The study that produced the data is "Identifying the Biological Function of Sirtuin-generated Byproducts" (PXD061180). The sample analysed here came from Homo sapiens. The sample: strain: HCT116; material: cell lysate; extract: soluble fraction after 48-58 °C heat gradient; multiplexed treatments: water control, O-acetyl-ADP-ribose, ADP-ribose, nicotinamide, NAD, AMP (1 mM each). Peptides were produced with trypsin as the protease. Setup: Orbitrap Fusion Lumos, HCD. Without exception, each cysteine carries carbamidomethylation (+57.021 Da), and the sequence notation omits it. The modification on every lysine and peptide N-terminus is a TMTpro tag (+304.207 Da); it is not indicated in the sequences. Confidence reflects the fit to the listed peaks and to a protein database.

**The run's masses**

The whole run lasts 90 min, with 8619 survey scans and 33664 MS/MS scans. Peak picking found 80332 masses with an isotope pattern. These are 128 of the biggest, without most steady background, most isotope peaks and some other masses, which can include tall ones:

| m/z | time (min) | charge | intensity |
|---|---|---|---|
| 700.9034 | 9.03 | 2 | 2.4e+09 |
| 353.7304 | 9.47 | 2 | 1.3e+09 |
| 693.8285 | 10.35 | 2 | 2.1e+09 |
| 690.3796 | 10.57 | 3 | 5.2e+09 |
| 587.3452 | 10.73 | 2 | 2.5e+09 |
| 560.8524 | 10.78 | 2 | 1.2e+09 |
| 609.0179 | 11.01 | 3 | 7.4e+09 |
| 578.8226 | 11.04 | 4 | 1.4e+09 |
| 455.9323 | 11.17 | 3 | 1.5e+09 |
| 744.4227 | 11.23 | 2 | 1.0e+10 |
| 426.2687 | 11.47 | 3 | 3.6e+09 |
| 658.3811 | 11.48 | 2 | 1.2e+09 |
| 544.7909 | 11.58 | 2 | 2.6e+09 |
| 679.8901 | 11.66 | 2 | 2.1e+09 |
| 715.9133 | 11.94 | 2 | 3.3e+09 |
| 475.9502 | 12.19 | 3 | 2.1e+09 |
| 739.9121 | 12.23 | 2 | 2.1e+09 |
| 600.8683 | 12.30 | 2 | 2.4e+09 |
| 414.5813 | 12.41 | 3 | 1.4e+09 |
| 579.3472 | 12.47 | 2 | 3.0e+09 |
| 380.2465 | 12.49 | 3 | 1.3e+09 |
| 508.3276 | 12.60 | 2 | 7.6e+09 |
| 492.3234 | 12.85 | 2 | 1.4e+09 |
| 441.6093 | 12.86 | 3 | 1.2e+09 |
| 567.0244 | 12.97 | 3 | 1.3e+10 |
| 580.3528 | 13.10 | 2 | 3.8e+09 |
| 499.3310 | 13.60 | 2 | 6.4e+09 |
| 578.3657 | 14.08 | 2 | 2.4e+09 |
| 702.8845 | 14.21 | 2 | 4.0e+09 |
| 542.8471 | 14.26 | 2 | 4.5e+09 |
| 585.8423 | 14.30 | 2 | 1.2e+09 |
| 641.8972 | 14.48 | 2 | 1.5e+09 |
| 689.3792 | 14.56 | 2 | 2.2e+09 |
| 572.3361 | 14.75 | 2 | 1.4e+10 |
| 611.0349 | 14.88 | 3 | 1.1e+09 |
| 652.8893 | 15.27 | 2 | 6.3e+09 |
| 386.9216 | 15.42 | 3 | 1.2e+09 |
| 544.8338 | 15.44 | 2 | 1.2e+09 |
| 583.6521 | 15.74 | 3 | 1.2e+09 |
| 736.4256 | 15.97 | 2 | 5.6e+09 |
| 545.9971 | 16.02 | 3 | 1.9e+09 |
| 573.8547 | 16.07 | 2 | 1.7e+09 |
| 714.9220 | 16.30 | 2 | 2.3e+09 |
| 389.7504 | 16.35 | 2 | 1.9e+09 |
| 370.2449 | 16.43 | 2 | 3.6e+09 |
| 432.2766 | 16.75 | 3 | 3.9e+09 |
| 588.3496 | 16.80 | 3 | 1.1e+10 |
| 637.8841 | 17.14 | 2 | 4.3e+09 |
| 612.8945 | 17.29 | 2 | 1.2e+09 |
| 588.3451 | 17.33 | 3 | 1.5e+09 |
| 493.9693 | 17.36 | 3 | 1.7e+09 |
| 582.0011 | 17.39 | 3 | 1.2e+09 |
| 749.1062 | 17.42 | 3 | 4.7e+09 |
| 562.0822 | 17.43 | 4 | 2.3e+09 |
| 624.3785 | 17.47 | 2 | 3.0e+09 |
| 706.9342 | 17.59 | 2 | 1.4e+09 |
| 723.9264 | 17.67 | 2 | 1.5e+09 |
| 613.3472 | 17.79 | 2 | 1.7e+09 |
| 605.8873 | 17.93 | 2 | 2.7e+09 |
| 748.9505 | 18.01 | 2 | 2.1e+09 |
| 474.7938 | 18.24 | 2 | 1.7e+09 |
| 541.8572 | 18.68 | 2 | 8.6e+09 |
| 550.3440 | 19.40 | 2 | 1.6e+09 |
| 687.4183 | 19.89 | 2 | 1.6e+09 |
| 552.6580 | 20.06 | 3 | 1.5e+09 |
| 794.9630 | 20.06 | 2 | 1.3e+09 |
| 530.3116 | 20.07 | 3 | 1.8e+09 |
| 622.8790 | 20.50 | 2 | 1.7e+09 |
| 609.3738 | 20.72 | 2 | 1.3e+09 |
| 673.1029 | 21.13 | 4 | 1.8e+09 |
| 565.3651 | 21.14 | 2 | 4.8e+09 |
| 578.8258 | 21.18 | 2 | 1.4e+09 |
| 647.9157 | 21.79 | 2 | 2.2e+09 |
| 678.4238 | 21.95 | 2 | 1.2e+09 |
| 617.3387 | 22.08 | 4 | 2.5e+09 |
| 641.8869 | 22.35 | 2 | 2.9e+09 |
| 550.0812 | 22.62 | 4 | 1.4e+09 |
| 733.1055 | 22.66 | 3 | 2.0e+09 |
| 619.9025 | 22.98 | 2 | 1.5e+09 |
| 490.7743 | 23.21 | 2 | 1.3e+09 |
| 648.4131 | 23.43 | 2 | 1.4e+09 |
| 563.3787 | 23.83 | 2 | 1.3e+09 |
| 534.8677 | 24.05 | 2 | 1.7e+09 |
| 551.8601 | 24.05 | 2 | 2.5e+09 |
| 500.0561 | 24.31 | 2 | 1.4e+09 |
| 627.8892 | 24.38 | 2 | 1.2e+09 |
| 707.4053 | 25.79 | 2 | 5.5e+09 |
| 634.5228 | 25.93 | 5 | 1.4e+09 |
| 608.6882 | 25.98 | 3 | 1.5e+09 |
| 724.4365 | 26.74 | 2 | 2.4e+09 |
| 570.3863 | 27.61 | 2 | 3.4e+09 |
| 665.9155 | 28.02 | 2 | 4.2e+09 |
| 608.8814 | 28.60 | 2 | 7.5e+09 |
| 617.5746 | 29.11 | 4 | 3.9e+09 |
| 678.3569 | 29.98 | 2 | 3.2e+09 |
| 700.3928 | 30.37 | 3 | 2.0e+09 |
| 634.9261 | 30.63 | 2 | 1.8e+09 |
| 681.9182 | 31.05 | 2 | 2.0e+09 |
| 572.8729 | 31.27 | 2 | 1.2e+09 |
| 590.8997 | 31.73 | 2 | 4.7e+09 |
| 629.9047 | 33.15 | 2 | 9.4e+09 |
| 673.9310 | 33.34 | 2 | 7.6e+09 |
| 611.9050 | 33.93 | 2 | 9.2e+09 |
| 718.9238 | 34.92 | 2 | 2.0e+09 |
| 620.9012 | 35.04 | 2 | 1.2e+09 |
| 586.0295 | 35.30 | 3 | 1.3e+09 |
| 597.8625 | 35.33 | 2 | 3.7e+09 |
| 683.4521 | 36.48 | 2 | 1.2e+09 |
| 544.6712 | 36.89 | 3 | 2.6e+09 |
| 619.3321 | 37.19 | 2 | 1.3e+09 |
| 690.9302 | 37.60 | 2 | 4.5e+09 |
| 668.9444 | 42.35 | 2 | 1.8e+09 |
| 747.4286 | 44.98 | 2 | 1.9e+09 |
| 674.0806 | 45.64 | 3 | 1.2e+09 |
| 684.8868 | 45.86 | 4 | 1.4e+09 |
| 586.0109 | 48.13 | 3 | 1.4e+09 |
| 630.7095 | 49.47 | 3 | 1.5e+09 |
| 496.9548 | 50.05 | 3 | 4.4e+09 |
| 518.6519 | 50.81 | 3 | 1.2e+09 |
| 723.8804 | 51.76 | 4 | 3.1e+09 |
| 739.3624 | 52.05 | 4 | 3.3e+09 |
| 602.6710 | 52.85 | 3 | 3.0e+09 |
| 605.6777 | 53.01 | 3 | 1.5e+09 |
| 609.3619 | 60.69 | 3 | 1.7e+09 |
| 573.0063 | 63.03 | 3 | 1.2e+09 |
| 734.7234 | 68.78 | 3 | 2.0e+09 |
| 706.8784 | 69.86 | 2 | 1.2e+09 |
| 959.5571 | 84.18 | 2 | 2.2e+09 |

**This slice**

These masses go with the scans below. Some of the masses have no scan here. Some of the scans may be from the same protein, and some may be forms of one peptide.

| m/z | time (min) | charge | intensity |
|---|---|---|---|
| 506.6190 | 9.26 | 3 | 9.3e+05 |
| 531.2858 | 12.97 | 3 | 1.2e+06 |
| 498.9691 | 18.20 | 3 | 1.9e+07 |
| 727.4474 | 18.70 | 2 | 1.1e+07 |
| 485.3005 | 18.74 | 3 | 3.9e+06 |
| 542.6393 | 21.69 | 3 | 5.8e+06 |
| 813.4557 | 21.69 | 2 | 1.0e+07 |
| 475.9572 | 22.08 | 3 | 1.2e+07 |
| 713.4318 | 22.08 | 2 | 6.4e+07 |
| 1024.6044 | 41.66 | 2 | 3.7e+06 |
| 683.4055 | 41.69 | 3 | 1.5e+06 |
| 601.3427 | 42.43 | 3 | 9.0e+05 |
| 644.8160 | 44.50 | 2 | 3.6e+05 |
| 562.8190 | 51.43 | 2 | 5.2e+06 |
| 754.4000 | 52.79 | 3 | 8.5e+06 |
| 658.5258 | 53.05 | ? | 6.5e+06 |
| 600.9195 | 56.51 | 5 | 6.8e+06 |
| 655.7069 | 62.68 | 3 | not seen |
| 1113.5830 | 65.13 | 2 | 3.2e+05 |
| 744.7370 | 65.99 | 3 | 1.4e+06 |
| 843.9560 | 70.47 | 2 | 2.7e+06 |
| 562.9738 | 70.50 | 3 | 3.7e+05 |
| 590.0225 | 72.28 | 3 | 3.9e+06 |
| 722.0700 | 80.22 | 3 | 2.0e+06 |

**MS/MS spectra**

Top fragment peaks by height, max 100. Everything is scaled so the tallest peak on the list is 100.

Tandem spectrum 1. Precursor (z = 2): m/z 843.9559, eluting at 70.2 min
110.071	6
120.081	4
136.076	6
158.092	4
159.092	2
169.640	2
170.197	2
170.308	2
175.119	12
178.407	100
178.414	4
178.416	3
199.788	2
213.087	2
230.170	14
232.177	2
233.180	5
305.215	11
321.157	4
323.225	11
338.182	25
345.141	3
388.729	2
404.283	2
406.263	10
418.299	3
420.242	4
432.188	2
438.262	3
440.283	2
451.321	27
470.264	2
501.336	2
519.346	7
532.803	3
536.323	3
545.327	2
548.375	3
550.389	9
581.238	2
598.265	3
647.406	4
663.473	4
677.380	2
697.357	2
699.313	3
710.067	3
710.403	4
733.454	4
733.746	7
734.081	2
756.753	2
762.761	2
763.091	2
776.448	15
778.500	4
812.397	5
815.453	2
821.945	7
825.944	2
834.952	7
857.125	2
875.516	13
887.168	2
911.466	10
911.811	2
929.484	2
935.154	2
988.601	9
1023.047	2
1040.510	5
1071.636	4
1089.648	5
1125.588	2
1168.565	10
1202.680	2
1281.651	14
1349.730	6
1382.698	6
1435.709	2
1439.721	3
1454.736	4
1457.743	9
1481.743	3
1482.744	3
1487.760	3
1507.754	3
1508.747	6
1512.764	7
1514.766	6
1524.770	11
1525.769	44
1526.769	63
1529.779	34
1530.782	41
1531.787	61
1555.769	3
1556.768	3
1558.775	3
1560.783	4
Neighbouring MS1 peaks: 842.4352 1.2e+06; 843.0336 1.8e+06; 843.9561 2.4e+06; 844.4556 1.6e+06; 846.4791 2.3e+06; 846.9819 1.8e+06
Assignments:
136.076 imm Y
158.092 y1-NH3
175.119 y1
305.215 intact tag
321.157 y2-NH3
338.182 y2
406.263 b1
470.264 int(LQEV)
501.336 b2-H2O
519.346 b2
581.238 y4-NH3
598.265 y4
647.406 b3
699.313 y5
776.448 b4
812.397 y6
834.952 precursor-H2O 2+
875.516 b5
911.466 y7
988.601 b6
1040.510 y8
1071.636 b7-H2O
1089.648 b7
1168.565 y9
1202.680 b8-H2O
1281.651 y10
1349.730 b9
Top candidate: TLQEVLTMEYR
Assignment confidence: confident

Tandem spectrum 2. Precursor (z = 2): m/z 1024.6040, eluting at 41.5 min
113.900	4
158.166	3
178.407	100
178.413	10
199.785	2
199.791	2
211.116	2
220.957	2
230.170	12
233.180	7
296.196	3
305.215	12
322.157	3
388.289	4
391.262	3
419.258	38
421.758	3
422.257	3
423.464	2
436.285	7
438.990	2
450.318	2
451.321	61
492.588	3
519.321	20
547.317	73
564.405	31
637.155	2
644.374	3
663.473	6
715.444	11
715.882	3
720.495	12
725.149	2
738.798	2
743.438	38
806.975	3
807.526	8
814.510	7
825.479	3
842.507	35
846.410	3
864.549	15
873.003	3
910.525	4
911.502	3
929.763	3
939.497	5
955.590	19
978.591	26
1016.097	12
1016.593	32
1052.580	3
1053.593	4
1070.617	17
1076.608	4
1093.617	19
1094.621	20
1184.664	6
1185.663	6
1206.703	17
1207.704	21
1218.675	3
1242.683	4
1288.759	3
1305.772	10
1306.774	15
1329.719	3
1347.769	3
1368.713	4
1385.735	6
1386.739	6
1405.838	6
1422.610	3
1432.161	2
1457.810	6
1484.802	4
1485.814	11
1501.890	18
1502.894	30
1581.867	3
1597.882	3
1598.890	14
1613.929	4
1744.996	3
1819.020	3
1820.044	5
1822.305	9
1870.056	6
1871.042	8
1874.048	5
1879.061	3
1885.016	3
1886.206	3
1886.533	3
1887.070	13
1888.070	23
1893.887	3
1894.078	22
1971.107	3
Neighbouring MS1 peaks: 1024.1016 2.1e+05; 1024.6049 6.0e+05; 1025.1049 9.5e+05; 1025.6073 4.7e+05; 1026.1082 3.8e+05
Assignments:
296.196 int(PVV)
305.215 intact tag
391.262 a1
419.258 b1
451.321 y1
519.321 a2
547.317 b2
564.405 y2
644.374 b3
663.473 y3
715.444 a4
720.495 y4
743.438 b4
807.526 y5
814.510 a5
825.479 b5-NH3
842.507 b5
864.549 y6
955.590 b6
978.591 y7
1016.097 precursor-NH3 2+
1053.593 b7-NH3
1070.617 b7
1093.617 y8
1094.621 y8 13C
1184.664 b8
1185.663 b8 13C
1206.703 y9
1207.704 y9 13C
1305.772 y10
1306.774 y10 13C
1368.713 b11-NH3
1385.735 b11
1386.739 b11 13C
1484.802 b12
1501.890 y12
1502.894 y12 13C
1597.882 b13
Top candidate: NQPVVIDNGSGVIK
Assignment confidence: confident

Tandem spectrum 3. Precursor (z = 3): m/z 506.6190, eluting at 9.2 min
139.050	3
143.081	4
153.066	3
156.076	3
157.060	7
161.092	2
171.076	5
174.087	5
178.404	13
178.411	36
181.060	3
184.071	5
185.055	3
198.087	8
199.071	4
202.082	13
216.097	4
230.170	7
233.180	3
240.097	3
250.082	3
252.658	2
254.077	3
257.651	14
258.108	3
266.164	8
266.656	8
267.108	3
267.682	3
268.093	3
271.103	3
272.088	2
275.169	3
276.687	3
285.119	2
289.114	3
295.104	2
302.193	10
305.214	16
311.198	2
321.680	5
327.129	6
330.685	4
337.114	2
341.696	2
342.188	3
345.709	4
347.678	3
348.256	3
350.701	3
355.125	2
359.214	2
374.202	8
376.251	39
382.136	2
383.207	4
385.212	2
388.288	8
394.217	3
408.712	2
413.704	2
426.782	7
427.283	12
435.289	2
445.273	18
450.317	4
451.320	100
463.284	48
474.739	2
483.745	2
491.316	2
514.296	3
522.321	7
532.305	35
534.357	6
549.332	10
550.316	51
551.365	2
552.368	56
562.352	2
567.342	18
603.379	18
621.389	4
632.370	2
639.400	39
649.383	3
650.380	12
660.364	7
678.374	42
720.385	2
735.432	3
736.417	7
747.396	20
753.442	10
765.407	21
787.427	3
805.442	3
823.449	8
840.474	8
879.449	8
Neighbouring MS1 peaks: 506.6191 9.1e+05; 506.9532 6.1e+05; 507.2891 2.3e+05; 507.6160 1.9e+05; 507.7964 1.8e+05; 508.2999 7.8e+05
Assignments:
174.087 int(SN-CO)
184.071 int(SN-H2O)
198.087 int(SQ-H2O)
202.082 int(SN)
216.097 int(SQ)
267.682 y2-H2O 2+
271.103 int(SNS-H2O)
276.687 y2 2+
289.114 int(SNS)
305.214 intact tag
311.198 y3-H2O 2+
348.256 a1
376.251 b1
435.289 a2
445.273 b2-H2O
451.320 y1
463.284 b2
522.321 a3
532.305 b3-H2O
534.357 y2-H2O
550.316 b3
552.368 y2
621.389 y3-H2O
639.400 y3
650.380 a4
660.364 b4-H2O
678.374 b4
735.432 y4-H2O
736.417 y4-NH3
747.396 b5-H2O
753.442 y4
765.407 b5
823.449 y5-NH3
840.474 y5
879.449 b6
Top candidate: ASSQSNSTK
Assignment confidence: confident

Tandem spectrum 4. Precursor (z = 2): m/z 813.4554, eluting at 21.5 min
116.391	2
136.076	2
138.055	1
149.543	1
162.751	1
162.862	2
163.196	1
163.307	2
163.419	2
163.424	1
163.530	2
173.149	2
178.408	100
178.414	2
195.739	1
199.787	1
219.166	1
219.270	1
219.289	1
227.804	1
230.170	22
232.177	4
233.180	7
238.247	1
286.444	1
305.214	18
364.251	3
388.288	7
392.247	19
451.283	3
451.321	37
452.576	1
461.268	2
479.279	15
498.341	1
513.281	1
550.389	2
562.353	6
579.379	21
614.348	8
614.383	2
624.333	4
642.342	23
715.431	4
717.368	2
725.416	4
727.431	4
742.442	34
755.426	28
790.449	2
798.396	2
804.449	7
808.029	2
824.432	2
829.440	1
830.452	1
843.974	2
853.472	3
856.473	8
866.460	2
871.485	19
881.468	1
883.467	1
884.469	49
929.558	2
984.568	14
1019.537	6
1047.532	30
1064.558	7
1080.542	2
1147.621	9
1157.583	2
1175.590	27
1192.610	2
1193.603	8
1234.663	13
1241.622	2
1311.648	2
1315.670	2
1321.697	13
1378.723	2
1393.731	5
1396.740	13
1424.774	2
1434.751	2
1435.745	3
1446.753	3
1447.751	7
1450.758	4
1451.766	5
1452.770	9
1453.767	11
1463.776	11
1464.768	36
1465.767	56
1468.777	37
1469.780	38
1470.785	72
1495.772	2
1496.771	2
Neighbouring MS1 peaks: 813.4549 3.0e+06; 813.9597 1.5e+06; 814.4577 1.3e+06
Assignments:
136.076 imm Y
305.214 intact tag
364.251 a1
392.247 b1
451.283 a2
451.321 y1
461.268 b2-H2O
479.279 b2
562.353 y2-NH3
579.379 y2
614.348 a3
624.333 b3-H2O
642.342 b3
725.416 y3-NH3
727.431 a4
742.442 y3
755.426 b4
804.449 precursor-H2O 2+
853.472 y4-H2O
856.473 a5
866.460 b5-H2O
871.485 y4
884.469 b5
984.568 y5
1019.537 a6
1047.532 b6
1157.583 b7-H2O
1175.590 b7
1234.663 y7
Top candidate: SSYLEYQK
Assignment confidence: confident

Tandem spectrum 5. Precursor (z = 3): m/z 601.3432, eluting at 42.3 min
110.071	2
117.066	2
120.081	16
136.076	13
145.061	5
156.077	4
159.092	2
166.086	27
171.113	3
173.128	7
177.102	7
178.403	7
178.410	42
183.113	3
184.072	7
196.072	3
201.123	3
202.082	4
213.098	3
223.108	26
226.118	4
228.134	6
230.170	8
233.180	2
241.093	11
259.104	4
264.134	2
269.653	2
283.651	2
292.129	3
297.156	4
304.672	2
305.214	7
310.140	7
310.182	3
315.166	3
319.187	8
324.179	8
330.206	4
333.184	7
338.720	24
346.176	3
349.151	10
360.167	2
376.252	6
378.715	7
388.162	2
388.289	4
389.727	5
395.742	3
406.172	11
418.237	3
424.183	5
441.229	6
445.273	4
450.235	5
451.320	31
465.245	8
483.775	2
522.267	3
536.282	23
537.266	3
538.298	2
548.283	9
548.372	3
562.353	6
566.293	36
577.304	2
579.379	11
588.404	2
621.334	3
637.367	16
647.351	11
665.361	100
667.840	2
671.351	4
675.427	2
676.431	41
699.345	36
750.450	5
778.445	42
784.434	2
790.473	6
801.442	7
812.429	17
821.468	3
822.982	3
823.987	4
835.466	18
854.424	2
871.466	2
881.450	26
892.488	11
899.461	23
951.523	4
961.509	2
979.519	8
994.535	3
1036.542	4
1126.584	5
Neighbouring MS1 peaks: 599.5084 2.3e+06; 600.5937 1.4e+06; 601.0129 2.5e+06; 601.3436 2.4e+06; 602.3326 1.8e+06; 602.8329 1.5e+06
Assignments:
136.076 imm Y
297.156 int(SIN-H2O)
305.214 intact tag
315.166 int(SIN)
330.206 y3-NH3 2+
338.720 y3 2+
376.252 b1
395.742 y4 2+
451.320 y1
536.282 b2
562.353 y2-NH3
579.379 y2
671.351 a3
676.431 y3
699.345 b3
784.434 a4
790.473 y4
812.429 b4
871.466 a5
881.450 b5-H2O
899.461 b5
994.535 b6-H2O
1126.584 b7
Top candidate: ACYLSINPQK
Assignment confidence: confident

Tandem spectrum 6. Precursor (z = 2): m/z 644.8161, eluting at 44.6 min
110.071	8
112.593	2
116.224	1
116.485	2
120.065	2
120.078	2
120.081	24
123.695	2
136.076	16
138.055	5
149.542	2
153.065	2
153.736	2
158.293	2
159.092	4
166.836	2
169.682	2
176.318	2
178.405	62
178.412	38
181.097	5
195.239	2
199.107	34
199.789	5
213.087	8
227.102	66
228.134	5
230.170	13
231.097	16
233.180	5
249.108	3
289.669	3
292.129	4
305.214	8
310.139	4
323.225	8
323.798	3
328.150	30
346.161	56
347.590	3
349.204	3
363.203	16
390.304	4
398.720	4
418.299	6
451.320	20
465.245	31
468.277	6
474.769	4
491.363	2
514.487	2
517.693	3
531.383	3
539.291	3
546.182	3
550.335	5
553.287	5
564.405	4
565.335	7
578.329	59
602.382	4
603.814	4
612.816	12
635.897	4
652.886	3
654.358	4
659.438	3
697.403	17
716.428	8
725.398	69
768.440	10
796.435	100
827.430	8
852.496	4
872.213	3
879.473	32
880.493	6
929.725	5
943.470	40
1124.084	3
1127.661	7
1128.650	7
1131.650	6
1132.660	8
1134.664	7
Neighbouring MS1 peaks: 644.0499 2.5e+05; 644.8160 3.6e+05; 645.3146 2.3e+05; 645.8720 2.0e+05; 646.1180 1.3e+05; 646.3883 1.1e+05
Assignments:
120.065 y1
120.081 imm F
199.107 int(PE-CO)
227.102 int(PE)
231.097 y2-H2O
249.108 y2
305.214 intact tag
328.150 y3-H2O
346.161 y3
465.245 b1
550.335 a2
578.329 b2
612.816 precursor-CH4SO 2+
697.403 a3
725.398 b3
768.440 a4
796.435 b4
879.473 b5-CH4SO
943.470 b5
Top candidate: CLFAM(ox)PET
Assignment confidence: confident

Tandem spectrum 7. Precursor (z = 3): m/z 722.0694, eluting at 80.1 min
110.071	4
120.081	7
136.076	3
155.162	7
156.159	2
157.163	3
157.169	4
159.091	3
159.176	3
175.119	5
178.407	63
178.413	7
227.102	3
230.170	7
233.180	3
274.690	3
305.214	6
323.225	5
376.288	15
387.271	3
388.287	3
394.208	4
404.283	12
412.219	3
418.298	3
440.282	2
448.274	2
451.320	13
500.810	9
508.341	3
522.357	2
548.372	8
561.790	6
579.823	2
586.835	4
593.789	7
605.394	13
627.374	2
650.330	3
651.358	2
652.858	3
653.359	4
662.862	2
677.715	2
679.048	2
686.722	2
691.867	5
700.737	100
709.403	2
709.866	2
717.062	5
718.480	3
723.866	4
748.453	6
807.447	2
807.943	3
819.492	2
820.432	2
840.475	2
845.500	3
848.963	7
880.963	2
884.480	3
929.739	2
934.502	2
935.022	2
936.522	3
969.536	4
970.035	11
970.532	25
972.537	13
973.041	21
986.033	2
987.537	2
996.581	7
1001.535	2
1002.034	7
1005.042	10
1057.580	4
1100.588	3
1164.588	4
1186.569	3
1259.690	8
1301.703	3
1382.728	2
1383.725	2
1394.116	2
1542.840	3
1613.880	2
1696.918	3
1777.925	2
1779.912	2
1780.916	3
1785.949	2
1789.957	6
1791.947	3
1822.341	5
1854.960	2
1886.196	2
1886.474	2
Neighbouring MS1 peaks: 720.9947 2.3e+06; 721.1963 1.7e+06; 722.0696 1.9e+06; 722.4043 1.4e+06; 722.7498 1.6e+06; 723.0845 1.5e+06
Assignments:
120.081 imm F
274.690 y2 2+
305.214 intact tag
376.288 a1
404.283 b1
451.320 y1
548.372 y2
586.835 y8 2+
605.394 y3
651.358 y9 2+
700.737 precursor-CH4SO 3+
718.480 y4
807.447 y13 2+
807.943 y13 2+ 13C
848.963 y14-CH4SO 2+
880.963 y14 2+
1186.569 b9
1301.703 y9
1382.728 b11-CH4SO
1383.725 b11-CH4SO 13C
1542.840 y12
1613.880 y13
1696.918 y14-CH4SO
Top candidate: VM(ox)AGALEGDLFIGPK and a sodium ion in place of a proton (+21.982 Da), position not fixed by the fragments
Assignment confidence: doubtful
Other candidates: VM(ox)AGALEGDIFIGPK with a sodium ion in place of a proton (+21.982 Da); the site is not settled, doubtful
Leucine and isoleucine cannot be told apart here.

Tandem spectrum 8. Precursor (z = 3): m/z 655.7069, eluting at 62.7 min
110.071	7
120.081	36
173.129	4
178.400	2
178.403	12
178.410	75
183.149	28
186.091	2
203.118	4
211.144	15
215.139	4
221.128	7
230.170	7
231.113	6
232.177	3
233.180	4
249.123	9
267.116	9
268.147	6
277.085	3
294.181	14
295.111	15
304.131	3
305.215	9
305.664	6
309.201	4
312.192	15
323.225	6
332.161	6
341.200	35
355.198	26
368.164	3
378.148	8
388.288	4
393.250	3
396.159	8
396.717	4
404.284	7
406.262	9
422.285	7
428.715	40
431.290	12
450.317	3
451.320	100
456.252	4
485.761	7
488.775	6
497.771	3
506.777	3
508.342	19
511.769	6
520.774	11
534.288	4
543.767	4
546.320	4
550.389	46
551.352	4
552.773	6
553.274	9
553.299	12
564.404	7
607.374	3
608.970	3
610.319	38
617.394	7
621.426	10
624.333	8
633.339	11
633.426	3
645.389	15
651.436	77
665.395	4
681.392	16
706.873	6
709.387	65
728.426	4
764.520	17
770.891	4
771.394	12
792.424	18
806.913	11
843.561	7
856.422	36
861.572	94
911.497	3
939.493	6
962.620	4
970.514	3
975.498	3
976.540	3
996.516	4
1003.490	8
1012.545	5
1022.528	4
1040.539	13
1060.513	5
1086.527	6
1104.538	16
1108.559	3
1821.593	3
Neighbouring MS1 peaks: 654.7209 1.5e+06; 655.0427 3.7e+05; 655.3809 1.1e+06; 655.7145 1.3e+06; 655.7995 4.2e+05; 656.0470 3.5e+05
Assignments:
120.081 imm F
183.149 int(PL-CO)
211.144 int(PL)
215.139 int(LT)
221.128 int(FT-CO)
231.113 int(FT-H2O)
249.123 int(FT)
267.116 int(M(ox)F-CO)
294.181 int(TPL-H2O)
295.111 int(M(ox)F)
304.131 int(M(ox)GV)
305.215 intact tag
312.192 int(TPL)
378.148 int(M(ox)FT-H2O)
396.159 int(M(ox)FT)
406.262 b1
422.285 y5-H2O 2+
431.290 y5 2+
451.320 y1
546.320 b3-CH4SO
550.389 y2
553.299 b2
610.319 b3
633.426 y3-H2O
645.389 b4-CH4SO
651.436 y3
681.392 a4
709.387 b4
764.520 y4
792.424 b5-CH4SO
843.561 y5-H2O
856.422 b5
861.572 y5
939.493 b6-CH4SO
962.620 y6
975.498 a6
1003.490 b6
1040.539 b7-CH4SO
1086.527 b7-H2O
1104.538 b7
Top candidate: TM(ox)GVM(ox)FTPLTVK
Assignment confidence: confident

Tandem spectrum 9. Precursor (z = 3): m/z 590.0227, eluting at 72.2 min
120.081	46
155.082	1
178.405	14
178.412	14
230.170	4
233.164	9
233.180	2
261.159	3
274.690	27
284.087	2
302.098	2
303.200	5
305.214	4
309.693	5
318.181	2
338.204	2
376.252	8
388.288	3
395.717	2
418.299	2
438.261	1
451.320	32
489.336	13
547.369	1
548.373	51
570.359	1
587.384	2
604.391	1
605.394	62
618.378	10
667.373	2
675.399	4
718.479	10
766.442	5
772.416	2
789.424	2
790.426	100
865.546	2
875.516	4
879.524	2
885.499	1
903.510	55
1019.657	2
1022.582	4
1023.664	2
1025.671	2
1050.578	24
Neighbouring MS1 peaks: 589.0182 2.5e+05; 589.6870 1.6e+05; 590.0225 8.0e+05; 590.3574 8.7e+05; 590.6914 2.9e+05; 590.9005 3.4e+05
Assignments:
120.081 imm F
155.082 int(GP)
233.164 int(LF-CO)
261.159 int(LF)
274.690 y2 2+
284.087 int(EGD-H2O)
302.098 int(EGD)
303.200 y3 2+
305.214 intact tag
318.181 int(FIG)
376.252 b1
451.320 y1
489.336 b2
548.373 y2
587.384 y3-H2O
605.394 y3
618.378 b3
675.399 b4
718.479 y4
772.416 b5-H2O
790.426 b5
865.546 y5
875.516 a6
885.499 b6-H2O
903.510 b6
1022.582 a7
1050.578 b7
Top candidate: ALEGDLFIGPK
Assignment confidence: tentative
Other candidates: ALEGDIFIGPK, tentative
Leucine and isoleucine cannot be told apart here.

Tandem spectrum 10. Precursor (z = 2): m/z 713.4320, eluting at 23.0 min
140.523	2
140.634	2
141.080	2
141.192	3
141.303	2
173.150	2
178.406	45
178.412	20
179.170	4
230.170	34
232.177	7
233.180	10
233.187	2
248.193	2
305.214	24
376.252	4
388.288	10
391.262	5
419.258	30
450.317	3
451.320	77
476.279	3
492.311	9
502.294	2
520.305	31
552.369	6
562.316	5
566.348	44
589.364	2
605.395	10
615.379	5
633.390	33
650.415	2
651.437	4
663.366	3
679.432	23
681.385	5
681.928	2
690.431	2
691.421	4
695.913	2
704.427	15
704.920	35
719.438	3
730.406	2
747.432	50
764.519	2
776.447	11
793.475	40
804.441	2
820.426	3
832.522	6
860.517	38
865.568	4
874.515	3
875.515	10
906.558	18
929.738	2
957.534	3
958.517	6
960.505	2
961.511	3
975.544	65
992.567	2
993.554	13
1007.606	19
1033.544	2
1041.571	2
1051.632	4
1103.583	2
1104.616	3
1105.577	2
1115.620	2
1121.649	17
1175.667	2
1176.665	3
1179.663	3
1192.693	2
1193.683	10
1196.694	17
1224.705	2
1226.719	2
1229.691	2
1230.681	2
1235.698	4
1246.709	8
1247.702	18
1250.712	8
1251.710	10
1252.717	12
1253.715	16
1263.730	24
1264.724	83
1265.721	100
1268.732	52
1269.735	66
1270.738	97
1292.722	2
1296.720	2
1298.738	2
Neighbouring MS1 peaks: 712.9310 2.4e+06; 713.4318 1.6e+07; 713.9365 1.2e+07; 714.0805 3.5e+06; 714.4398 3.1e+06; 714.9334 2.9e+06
Assignments:
305.214 intact tag
391.262 a1
419.258 b1
451.320 y1
492.311 a2
502.294 b2-H2O
520.305 b2
566.348 y2
605.395 a3
615.379 b3-H2O
633.390 b3
679.432 y3
704.427 precursor-H2O 2+
704.920 precursor-NH3 2+
719.438 a4
730.406 b4-NH3
747.432 b4
776.447 y4-NH3
793.475 y4
832.522 a5
860.517 b5
906.558 y5
957.534 b6-H2O
958.517 b6-NH3
975.544 b6
1007.606 y6
Top candidate: NTLNIDK
Assignment confidence: confident

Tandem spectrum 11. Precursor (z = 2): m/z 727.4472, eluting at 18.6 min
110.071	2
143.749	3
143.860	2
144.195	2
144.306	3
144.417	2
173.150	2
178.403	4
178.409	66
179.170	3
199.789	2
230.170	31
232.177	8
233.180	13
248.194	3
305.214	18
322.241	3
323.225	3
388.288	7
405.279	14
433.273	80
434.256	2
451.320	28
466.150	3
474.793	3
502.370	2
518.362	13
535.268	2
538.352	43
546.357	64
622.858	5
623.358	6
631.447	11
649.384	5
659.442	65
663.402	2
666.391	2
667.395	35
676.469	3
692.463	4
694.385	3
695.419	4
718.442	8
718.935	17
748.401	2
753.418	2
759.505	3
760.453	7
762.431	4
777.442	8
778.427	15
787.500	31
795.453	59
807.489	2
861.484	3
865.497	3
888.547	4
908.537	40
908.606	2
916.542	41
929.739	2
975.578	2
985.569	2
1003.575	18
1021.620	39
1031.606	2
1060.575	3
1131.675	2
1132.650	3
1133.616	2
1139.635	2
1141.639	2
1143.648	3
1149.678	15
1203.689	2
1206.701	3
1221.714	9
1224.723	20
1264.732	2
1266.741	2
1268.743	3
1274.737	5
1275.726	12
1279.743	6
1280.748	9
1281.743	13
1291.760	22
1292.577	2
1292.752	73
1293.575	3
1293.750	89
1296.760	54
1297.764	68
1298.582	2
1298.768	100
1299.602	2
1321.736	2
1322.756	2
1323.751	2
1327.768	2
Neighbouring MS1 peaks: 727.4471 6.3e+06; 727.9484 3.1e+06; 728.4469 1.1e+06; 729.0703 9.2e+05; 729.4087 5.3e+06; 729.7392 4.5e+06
Assignments:
305.214 intact tag
405.279 a1
433.273 b1
451.320 y1
518.362 a2
538.352 y2
546.357 b2
631.447 a3
649.384 y3-H2O
659.442 b3
667.395 y3
718.442 precursor-H2O 2+
718.935 precursor-NH3 2+
759.505 a4
777.442 y4-H2O
778.427 y4-NH3
787.500 b4
795.453 y4
888.547 a5
908.537 y5
916.542 b5
975.578 a6
985.569 b6-H2O
1003.575 b6
1021.620 y6
Top candidate: QLIQESK
Assignment confidence: confident

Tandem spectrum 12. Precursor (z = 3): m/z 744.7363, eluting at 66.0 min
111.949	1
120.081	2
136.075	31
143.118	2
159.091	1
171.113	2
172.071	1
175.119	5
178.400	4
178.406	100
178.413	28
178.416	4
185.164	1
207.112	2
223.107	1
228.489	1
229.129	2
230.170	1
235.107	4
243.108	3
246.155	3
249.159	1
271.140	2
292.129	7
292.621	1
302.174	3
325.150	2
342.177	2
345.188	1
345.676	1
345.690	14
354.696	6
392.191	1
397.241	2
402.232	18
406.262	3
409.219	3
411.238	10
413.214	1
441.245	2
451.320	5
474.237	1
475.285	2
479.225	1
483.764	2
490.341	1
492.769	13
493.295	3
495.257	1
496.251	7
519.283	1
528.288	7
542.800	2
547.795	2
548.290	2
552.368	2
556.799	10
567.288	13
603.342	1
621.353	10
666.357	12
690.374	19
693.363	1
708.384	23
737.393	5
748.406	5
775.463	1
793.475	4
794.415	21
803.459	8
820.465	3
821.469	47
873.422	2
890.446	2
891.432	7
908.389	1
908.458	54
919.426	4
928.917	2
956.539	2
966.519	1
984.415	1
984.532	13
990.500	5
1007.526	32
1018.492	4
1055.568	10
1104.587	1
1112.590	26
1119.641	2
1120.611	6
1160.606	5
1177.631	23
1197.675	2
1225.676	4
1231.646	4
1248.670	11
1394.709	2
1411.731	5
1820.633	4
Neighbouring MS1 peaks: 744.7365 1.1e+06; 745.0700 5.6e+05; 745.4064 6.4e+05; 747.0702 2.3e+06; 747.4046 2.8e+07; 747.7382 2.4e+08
Assignments:
136.075 imm Y
143.118 int(GL-CO)
171.113 int(GL)
172.071 int(NG)
175.119 y1
207.112 int(YA-CO)
229.129 y2-NH3
235.107 int(YA)
243.108 int(NGA)
246.155 y2
271.140 int(VNG)
292.129 int(YAG)
342.177 int(VNGA)
392.191 y3-NH3
406.262 b1
409.219 y3
475.285 b2-H2O
479.225 y4-NH3
493.295 b2
495.257 y10-H2O 2+
496.251 y4
567.288 y5
603.342 b3-H2O
621.353 b3
666.357 y6
690.374 b4-H2O
708.384 b4
737.393 y7
793.475 a5
794.415 y8
803.459 b5-H2O
821.469 b5
890.446 y9-H2O
891.432 y9-NH3
908.458 y9
956.539 a6
966.519 b6-H2O
984.532 b6
990.500 y10-NH3
1007.526 y10
1055.568 b7
1112.590 b8
1120.611 y11
1160.606 y12-NH3
1177.631 y12
1197.675 a9
1225.676 b9
1231.646 y13-NH3
1248.670 y13
1394.709 y14-NH3
1411.731 y14
Top candidate: TSQSLYAGLVNGAVASYAR
Assignment confidence: confident

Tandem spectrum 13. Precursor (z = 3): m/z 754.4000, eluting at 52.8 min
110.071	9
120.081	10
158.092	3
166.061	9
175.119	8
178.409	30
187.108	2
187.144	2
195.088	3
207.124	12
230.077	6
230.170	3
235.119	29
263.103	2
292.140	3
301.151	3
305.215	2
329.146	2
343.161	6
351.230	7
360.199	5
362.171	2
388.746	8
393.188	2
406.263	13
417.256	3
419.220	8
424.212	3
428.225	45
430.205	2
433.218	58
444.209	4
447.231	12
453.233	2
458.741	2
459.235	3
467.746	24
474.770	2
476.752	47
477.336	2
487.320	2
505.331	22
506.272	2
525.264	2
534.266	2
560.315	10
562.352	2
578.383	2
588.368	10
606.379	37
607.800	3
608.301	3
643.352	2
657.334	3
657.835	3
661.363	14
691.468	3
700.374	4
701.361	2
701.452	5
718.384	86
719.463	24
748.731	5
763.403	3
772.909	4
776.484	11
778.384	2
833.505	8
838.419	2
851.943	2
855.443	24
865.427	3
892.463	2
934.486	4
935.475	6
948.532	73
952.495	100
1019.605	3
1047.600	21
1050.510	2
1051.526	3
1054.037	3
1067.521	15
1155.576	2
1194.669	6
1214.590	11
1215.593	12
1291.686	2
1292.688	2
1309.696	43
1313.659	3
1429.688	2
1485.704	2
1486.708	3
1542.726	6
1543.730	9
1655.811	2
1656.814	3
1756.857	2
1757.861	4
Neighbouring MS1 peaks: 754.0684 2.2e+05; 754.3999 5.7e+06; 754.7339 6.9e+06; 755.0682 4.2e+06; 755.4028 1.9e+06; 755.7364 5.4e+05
Assignments:
110.071 imm H
120.081 imm F
158.092 y1-NH3
175.119 y1
195.088 int(HG)
207.124 int(PH-CO)
230.077 int(GGD)
235.119 int(PH)
263.103 int(FD)
292.140 int(PHG)
305.215 intact tag
329.146 int(GGDV)
343.161 int(LGGD)
360.199 y4
362.171 int(DVF)
393.188 int(PHGT)
406.263 b1
419.220 y9-H2O 2+
428.225 y9 2+
430.205 y5-NH3
447.231 y5
467.746 y10-H2O 2+
476.752 y10 2+
477.336 a2
487.320 b2-H2O
505.331 b2
506.272 int(PHGTL)
525.264 y11-H2O 2+
534.266 y11 2+
560.315 y6
578.383 a3
588.368 b3-H2O
606.379 b3
607.800 y12 2+
608.301 y12 2+ 13C
643.352 y7-H2O
657.334 y13 2+
657.835 y13 2+ 13C
661.363 y7
691.468 a4
700.374 y8-H2O
701.361 y8-NH3
701.452 b4-H2O
718.384 y8
719.463 b4
748.731 precursor-NH3 3+
763.403 b12-H2O 2+
776.484 b5
833.505 b6
838.419 y9-NH3
855.443 y9
934.486 y10-H2O
935.475 y10-NH3
948.532 b7
952.495 y10
1019.605 a8
1047.600 b8
1067.521 y11
1194.669 b9
1214.590 y12
1215.593 y12 13C
1291.686 b10-H2O
1292.688 b10-H2O 13C
1309.696 b10
1313.659 y13
1485.704 y15
1486.708 y15 13C
1542.726 y16
1543.730 y16 13C
1655.811 y17
1656.814 y17 13C
1756.857 y18
1757.861 y18 13C
Top candidate: TVTLGGDVFDPHGTLSGGAR
Assignment confidence: confident

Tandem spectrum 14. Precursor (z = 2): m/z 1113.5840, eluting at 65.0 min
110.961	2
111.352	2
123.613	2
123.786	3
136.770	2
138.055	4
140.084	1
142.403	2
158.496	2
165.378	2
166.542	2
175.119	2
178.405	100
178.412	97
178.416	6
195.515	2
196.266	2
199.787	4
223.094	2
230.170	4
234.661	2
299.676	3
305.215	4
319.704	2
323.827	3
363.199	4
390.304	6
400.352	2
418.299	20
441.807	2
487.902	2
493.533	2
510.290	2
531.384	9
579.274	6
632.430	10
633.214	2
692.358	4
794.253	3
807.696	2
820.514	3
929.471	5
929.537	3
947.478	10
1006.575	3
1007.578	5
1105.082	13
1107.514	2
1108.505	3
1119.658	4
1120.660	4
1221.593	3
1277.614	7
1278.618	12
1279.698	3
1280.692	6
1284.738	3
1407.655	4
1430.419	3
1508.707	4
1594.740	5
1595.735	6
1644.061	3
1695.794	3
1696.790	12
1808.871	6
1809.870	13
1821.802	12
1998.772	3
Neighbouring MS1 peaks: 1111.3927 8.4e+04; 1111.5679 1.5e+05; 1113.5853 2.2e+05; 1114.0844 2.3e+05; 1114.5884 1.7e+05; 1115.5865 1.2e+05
Assignments:
175.119 y1
305.215 intact tag
363.199 y3
390.304 a1
418.299 b1
531.384 b2
579.274 y5
632.430 b3
692.358 y6
820.514 b5
929.471 y9-H2O
947.478 y9
1006.575 b7
1107.514 y10
1119.658 b8
1120.660 b8 13C
1277.614 y12
1279.698 b9
1594.740 y15
1595.735 y15 13C
1695.794 y16
1808.871 y17
1809.870 y17 13C
Top candidate: LLTSTEGLCPSALSETSR
Assignment confidence: confident

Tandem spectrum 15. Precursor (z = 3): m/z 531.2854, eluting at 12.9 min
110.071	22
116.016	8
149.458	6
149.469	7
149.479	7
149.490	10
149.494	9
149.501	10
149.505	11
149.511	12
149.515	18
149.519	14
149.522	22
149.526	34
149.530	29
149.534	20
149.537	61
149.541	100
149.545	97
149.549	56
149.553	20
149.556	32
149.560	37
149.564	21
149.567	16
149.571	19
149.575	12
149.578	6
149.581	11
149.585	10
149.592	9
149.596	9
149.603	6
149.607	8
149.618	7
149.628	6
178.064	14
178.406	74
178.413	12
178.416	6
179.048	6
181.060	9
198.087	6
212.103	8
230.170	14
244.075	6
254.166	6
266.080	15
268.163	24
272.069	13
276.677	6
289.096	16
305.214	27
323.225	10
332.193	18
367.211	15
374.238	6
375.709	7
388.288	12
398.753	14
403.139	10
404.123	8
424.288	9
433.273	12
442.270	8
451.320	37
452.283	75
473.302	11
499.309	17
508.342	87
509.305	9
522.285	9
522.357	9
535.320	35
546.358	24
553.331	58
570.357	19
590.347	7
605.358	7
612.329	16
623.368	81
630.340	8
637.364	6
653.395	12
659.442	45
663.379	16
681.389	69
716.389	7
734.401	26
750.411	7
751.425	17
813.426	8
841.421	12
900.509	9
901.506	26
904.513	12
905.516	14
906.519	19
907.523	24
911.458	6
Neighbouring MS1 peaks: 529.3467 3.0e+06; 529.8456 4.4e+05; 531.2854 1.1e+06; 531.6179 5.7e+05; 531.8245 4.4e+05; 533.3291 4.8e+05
Assignments:
305.214 intact tag
404.123 int(CQN(deam))
424.288 a1
451.320 y1
452.283 b1
508.342 y2
535.320 b2-H2O
553.331 b2
605.358 y3-H2O
623.368 y3
653.395 a3
663.379 b3-H2O
681.389 b3
734.401 y4-NH3
751.425 y4
813.426 a4
841.421 b4
911.458 y5
Top candidate: FTQCQN(deam)GK
Assignment confidence: confident

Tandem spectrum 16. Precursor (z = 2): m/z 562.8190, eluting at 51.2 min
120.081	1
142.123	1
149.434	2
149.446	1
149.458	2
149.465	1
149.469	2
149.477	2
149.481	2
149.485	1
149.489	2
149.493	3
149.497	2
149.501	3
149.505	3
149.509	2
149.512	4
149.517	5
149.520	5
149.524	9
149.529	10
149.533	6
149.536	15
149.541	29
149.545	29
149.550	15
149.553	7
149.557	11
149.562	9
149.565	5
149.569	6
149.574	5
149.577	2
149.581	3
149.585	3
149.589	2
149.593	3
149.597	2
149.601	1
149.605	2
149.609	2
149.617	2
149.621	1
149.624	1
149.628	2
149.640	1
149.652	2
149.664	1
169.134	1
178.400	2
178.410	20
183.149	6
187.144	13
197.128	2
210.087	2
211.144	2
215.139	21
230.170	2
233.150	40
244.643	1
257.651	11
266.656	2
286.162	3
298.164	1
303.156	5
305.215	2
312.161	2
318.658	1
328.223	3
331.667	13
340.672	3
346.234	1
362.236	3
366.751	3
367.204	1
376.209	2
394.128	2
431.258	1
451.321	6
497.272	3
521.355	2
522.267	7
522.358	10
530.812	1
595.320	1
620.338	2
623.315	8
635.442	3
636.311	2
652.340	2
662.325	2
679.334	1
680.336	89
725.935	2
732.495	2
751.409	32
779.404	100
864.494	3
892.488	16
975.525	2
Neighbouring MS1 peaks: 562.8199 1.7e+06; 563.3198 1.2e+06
Assignments:
215.139 y2-H2O
233.150 y2
305.215 intact tag
328.223 y3-H2O
346.234 y3
362.236 b1
522.267 b2
595.320 a3
623.315 b3
652.340 a4
662.325 b4-H2O
680.336 b4
751.409 a5
779.404 b5
864.494 a6
892.488 b6
975.525 b7-H2O
Top candidate: GCTGVITL
Assignment confidence: confident

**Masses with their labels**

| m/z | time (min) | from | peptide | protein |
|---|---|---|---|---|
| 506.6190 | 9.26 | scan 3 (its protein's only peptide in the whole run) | ASSQSNSTK | IQCJ-SCHIP1 (or a close relative) (rests on one peptide) |
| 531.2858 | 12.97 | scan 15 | FTQCQN(deam)GK | SMC2 |
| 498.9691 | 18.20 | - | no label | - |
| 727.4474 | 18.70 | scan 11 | QLIQESK | IK |
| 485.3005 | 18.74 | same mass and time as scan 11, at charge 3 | QLIQESK | IK |
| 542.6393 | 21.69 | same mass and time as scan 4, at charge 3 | SSYLEYQK | SMC2 |
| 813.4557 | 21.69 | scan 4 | SSYLEYQK | SMC2 |
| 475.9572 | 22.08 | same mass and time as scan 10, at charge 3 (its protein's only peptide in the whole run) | NTLNIDK | NUP58 (rests on one peptide) |
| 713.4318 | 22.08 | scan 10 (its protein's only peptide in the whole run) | NTLNIDK | NUP58 (rests on one peptide) |
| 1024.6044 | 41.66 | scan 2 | NQPVVIDNGSGVIK | ACTR1A (or a close relative) |
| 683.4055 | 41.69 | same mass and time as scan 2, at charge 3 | NQPVVIDNGSGVIK | ACTR1A (or a close relative) |
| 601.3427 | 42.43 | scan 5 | ACYLSINPQK | ACTR1A (or a close relative) |
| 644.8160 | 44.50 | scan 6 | CLFAM(ox)PET | HIBCH |
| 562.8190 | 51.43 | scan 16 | GCTGVITL | HIBCH |
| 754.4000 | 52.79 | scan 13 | TVTLGGDVFDPHGTLSGGAR | SMC2 |
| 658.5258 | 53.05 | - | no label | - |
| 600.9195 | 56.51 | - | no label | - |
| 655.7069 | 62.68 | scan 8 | TM(ox)GVM(ox)FTPLTVK | EIF3F |
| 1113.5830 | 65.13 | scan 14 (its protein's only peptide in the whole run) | LLTSTEGLCPSALSETSR | ANKRD13A (rests on one peptide) |
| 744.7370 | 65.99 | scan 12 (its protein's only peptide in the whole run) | TSQSLYAGLVNGAVASYAR | ARHGEF10 (rests on one peptide) |
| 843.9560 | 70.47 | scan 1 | TLQEVLTMEYR | HIBCH |
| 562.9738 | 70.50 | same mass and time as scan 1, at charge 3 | TLQEVLTMEYR | HIBCH |
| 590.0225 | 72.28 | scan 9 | ALEGDLFIGPK (I or L uncertain) | ACTR1A (or a close relative) |
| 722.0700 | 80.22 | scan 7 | VM(ox)AGALEGDLFIGPK with a sodium ion in place of a proton (+21.982 Da); the site is not settled (only a guess) | ACTR1A (or a close relative), if the peptide is right |

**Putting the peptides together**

- Scans 1, 6 and 16: 3 peptides of 3-hydroxyisobutyryl-CoA hydrolase, mitochondrial (HIBCH, Q6NVY1). These scans cover residues 44-51, 163-170 and 321-331 of its 386 residues.
- Scans 2, 5 and 9: 3 peptides of Alpha-centractin (ACTR1A, P61163). These scans cover residues 9-22, 51-61 and 221-230 of its 376 residues. Each could also come from a close relative. Scan 7 may belong here too.
- Scans 4, 13 and 15: 3 peptides of Structural maintenance of chromosomes protein 2 (SMC2, O95347). These scans cover residues 215-222, 649-668 and 1171-1178 of its 1197 residues.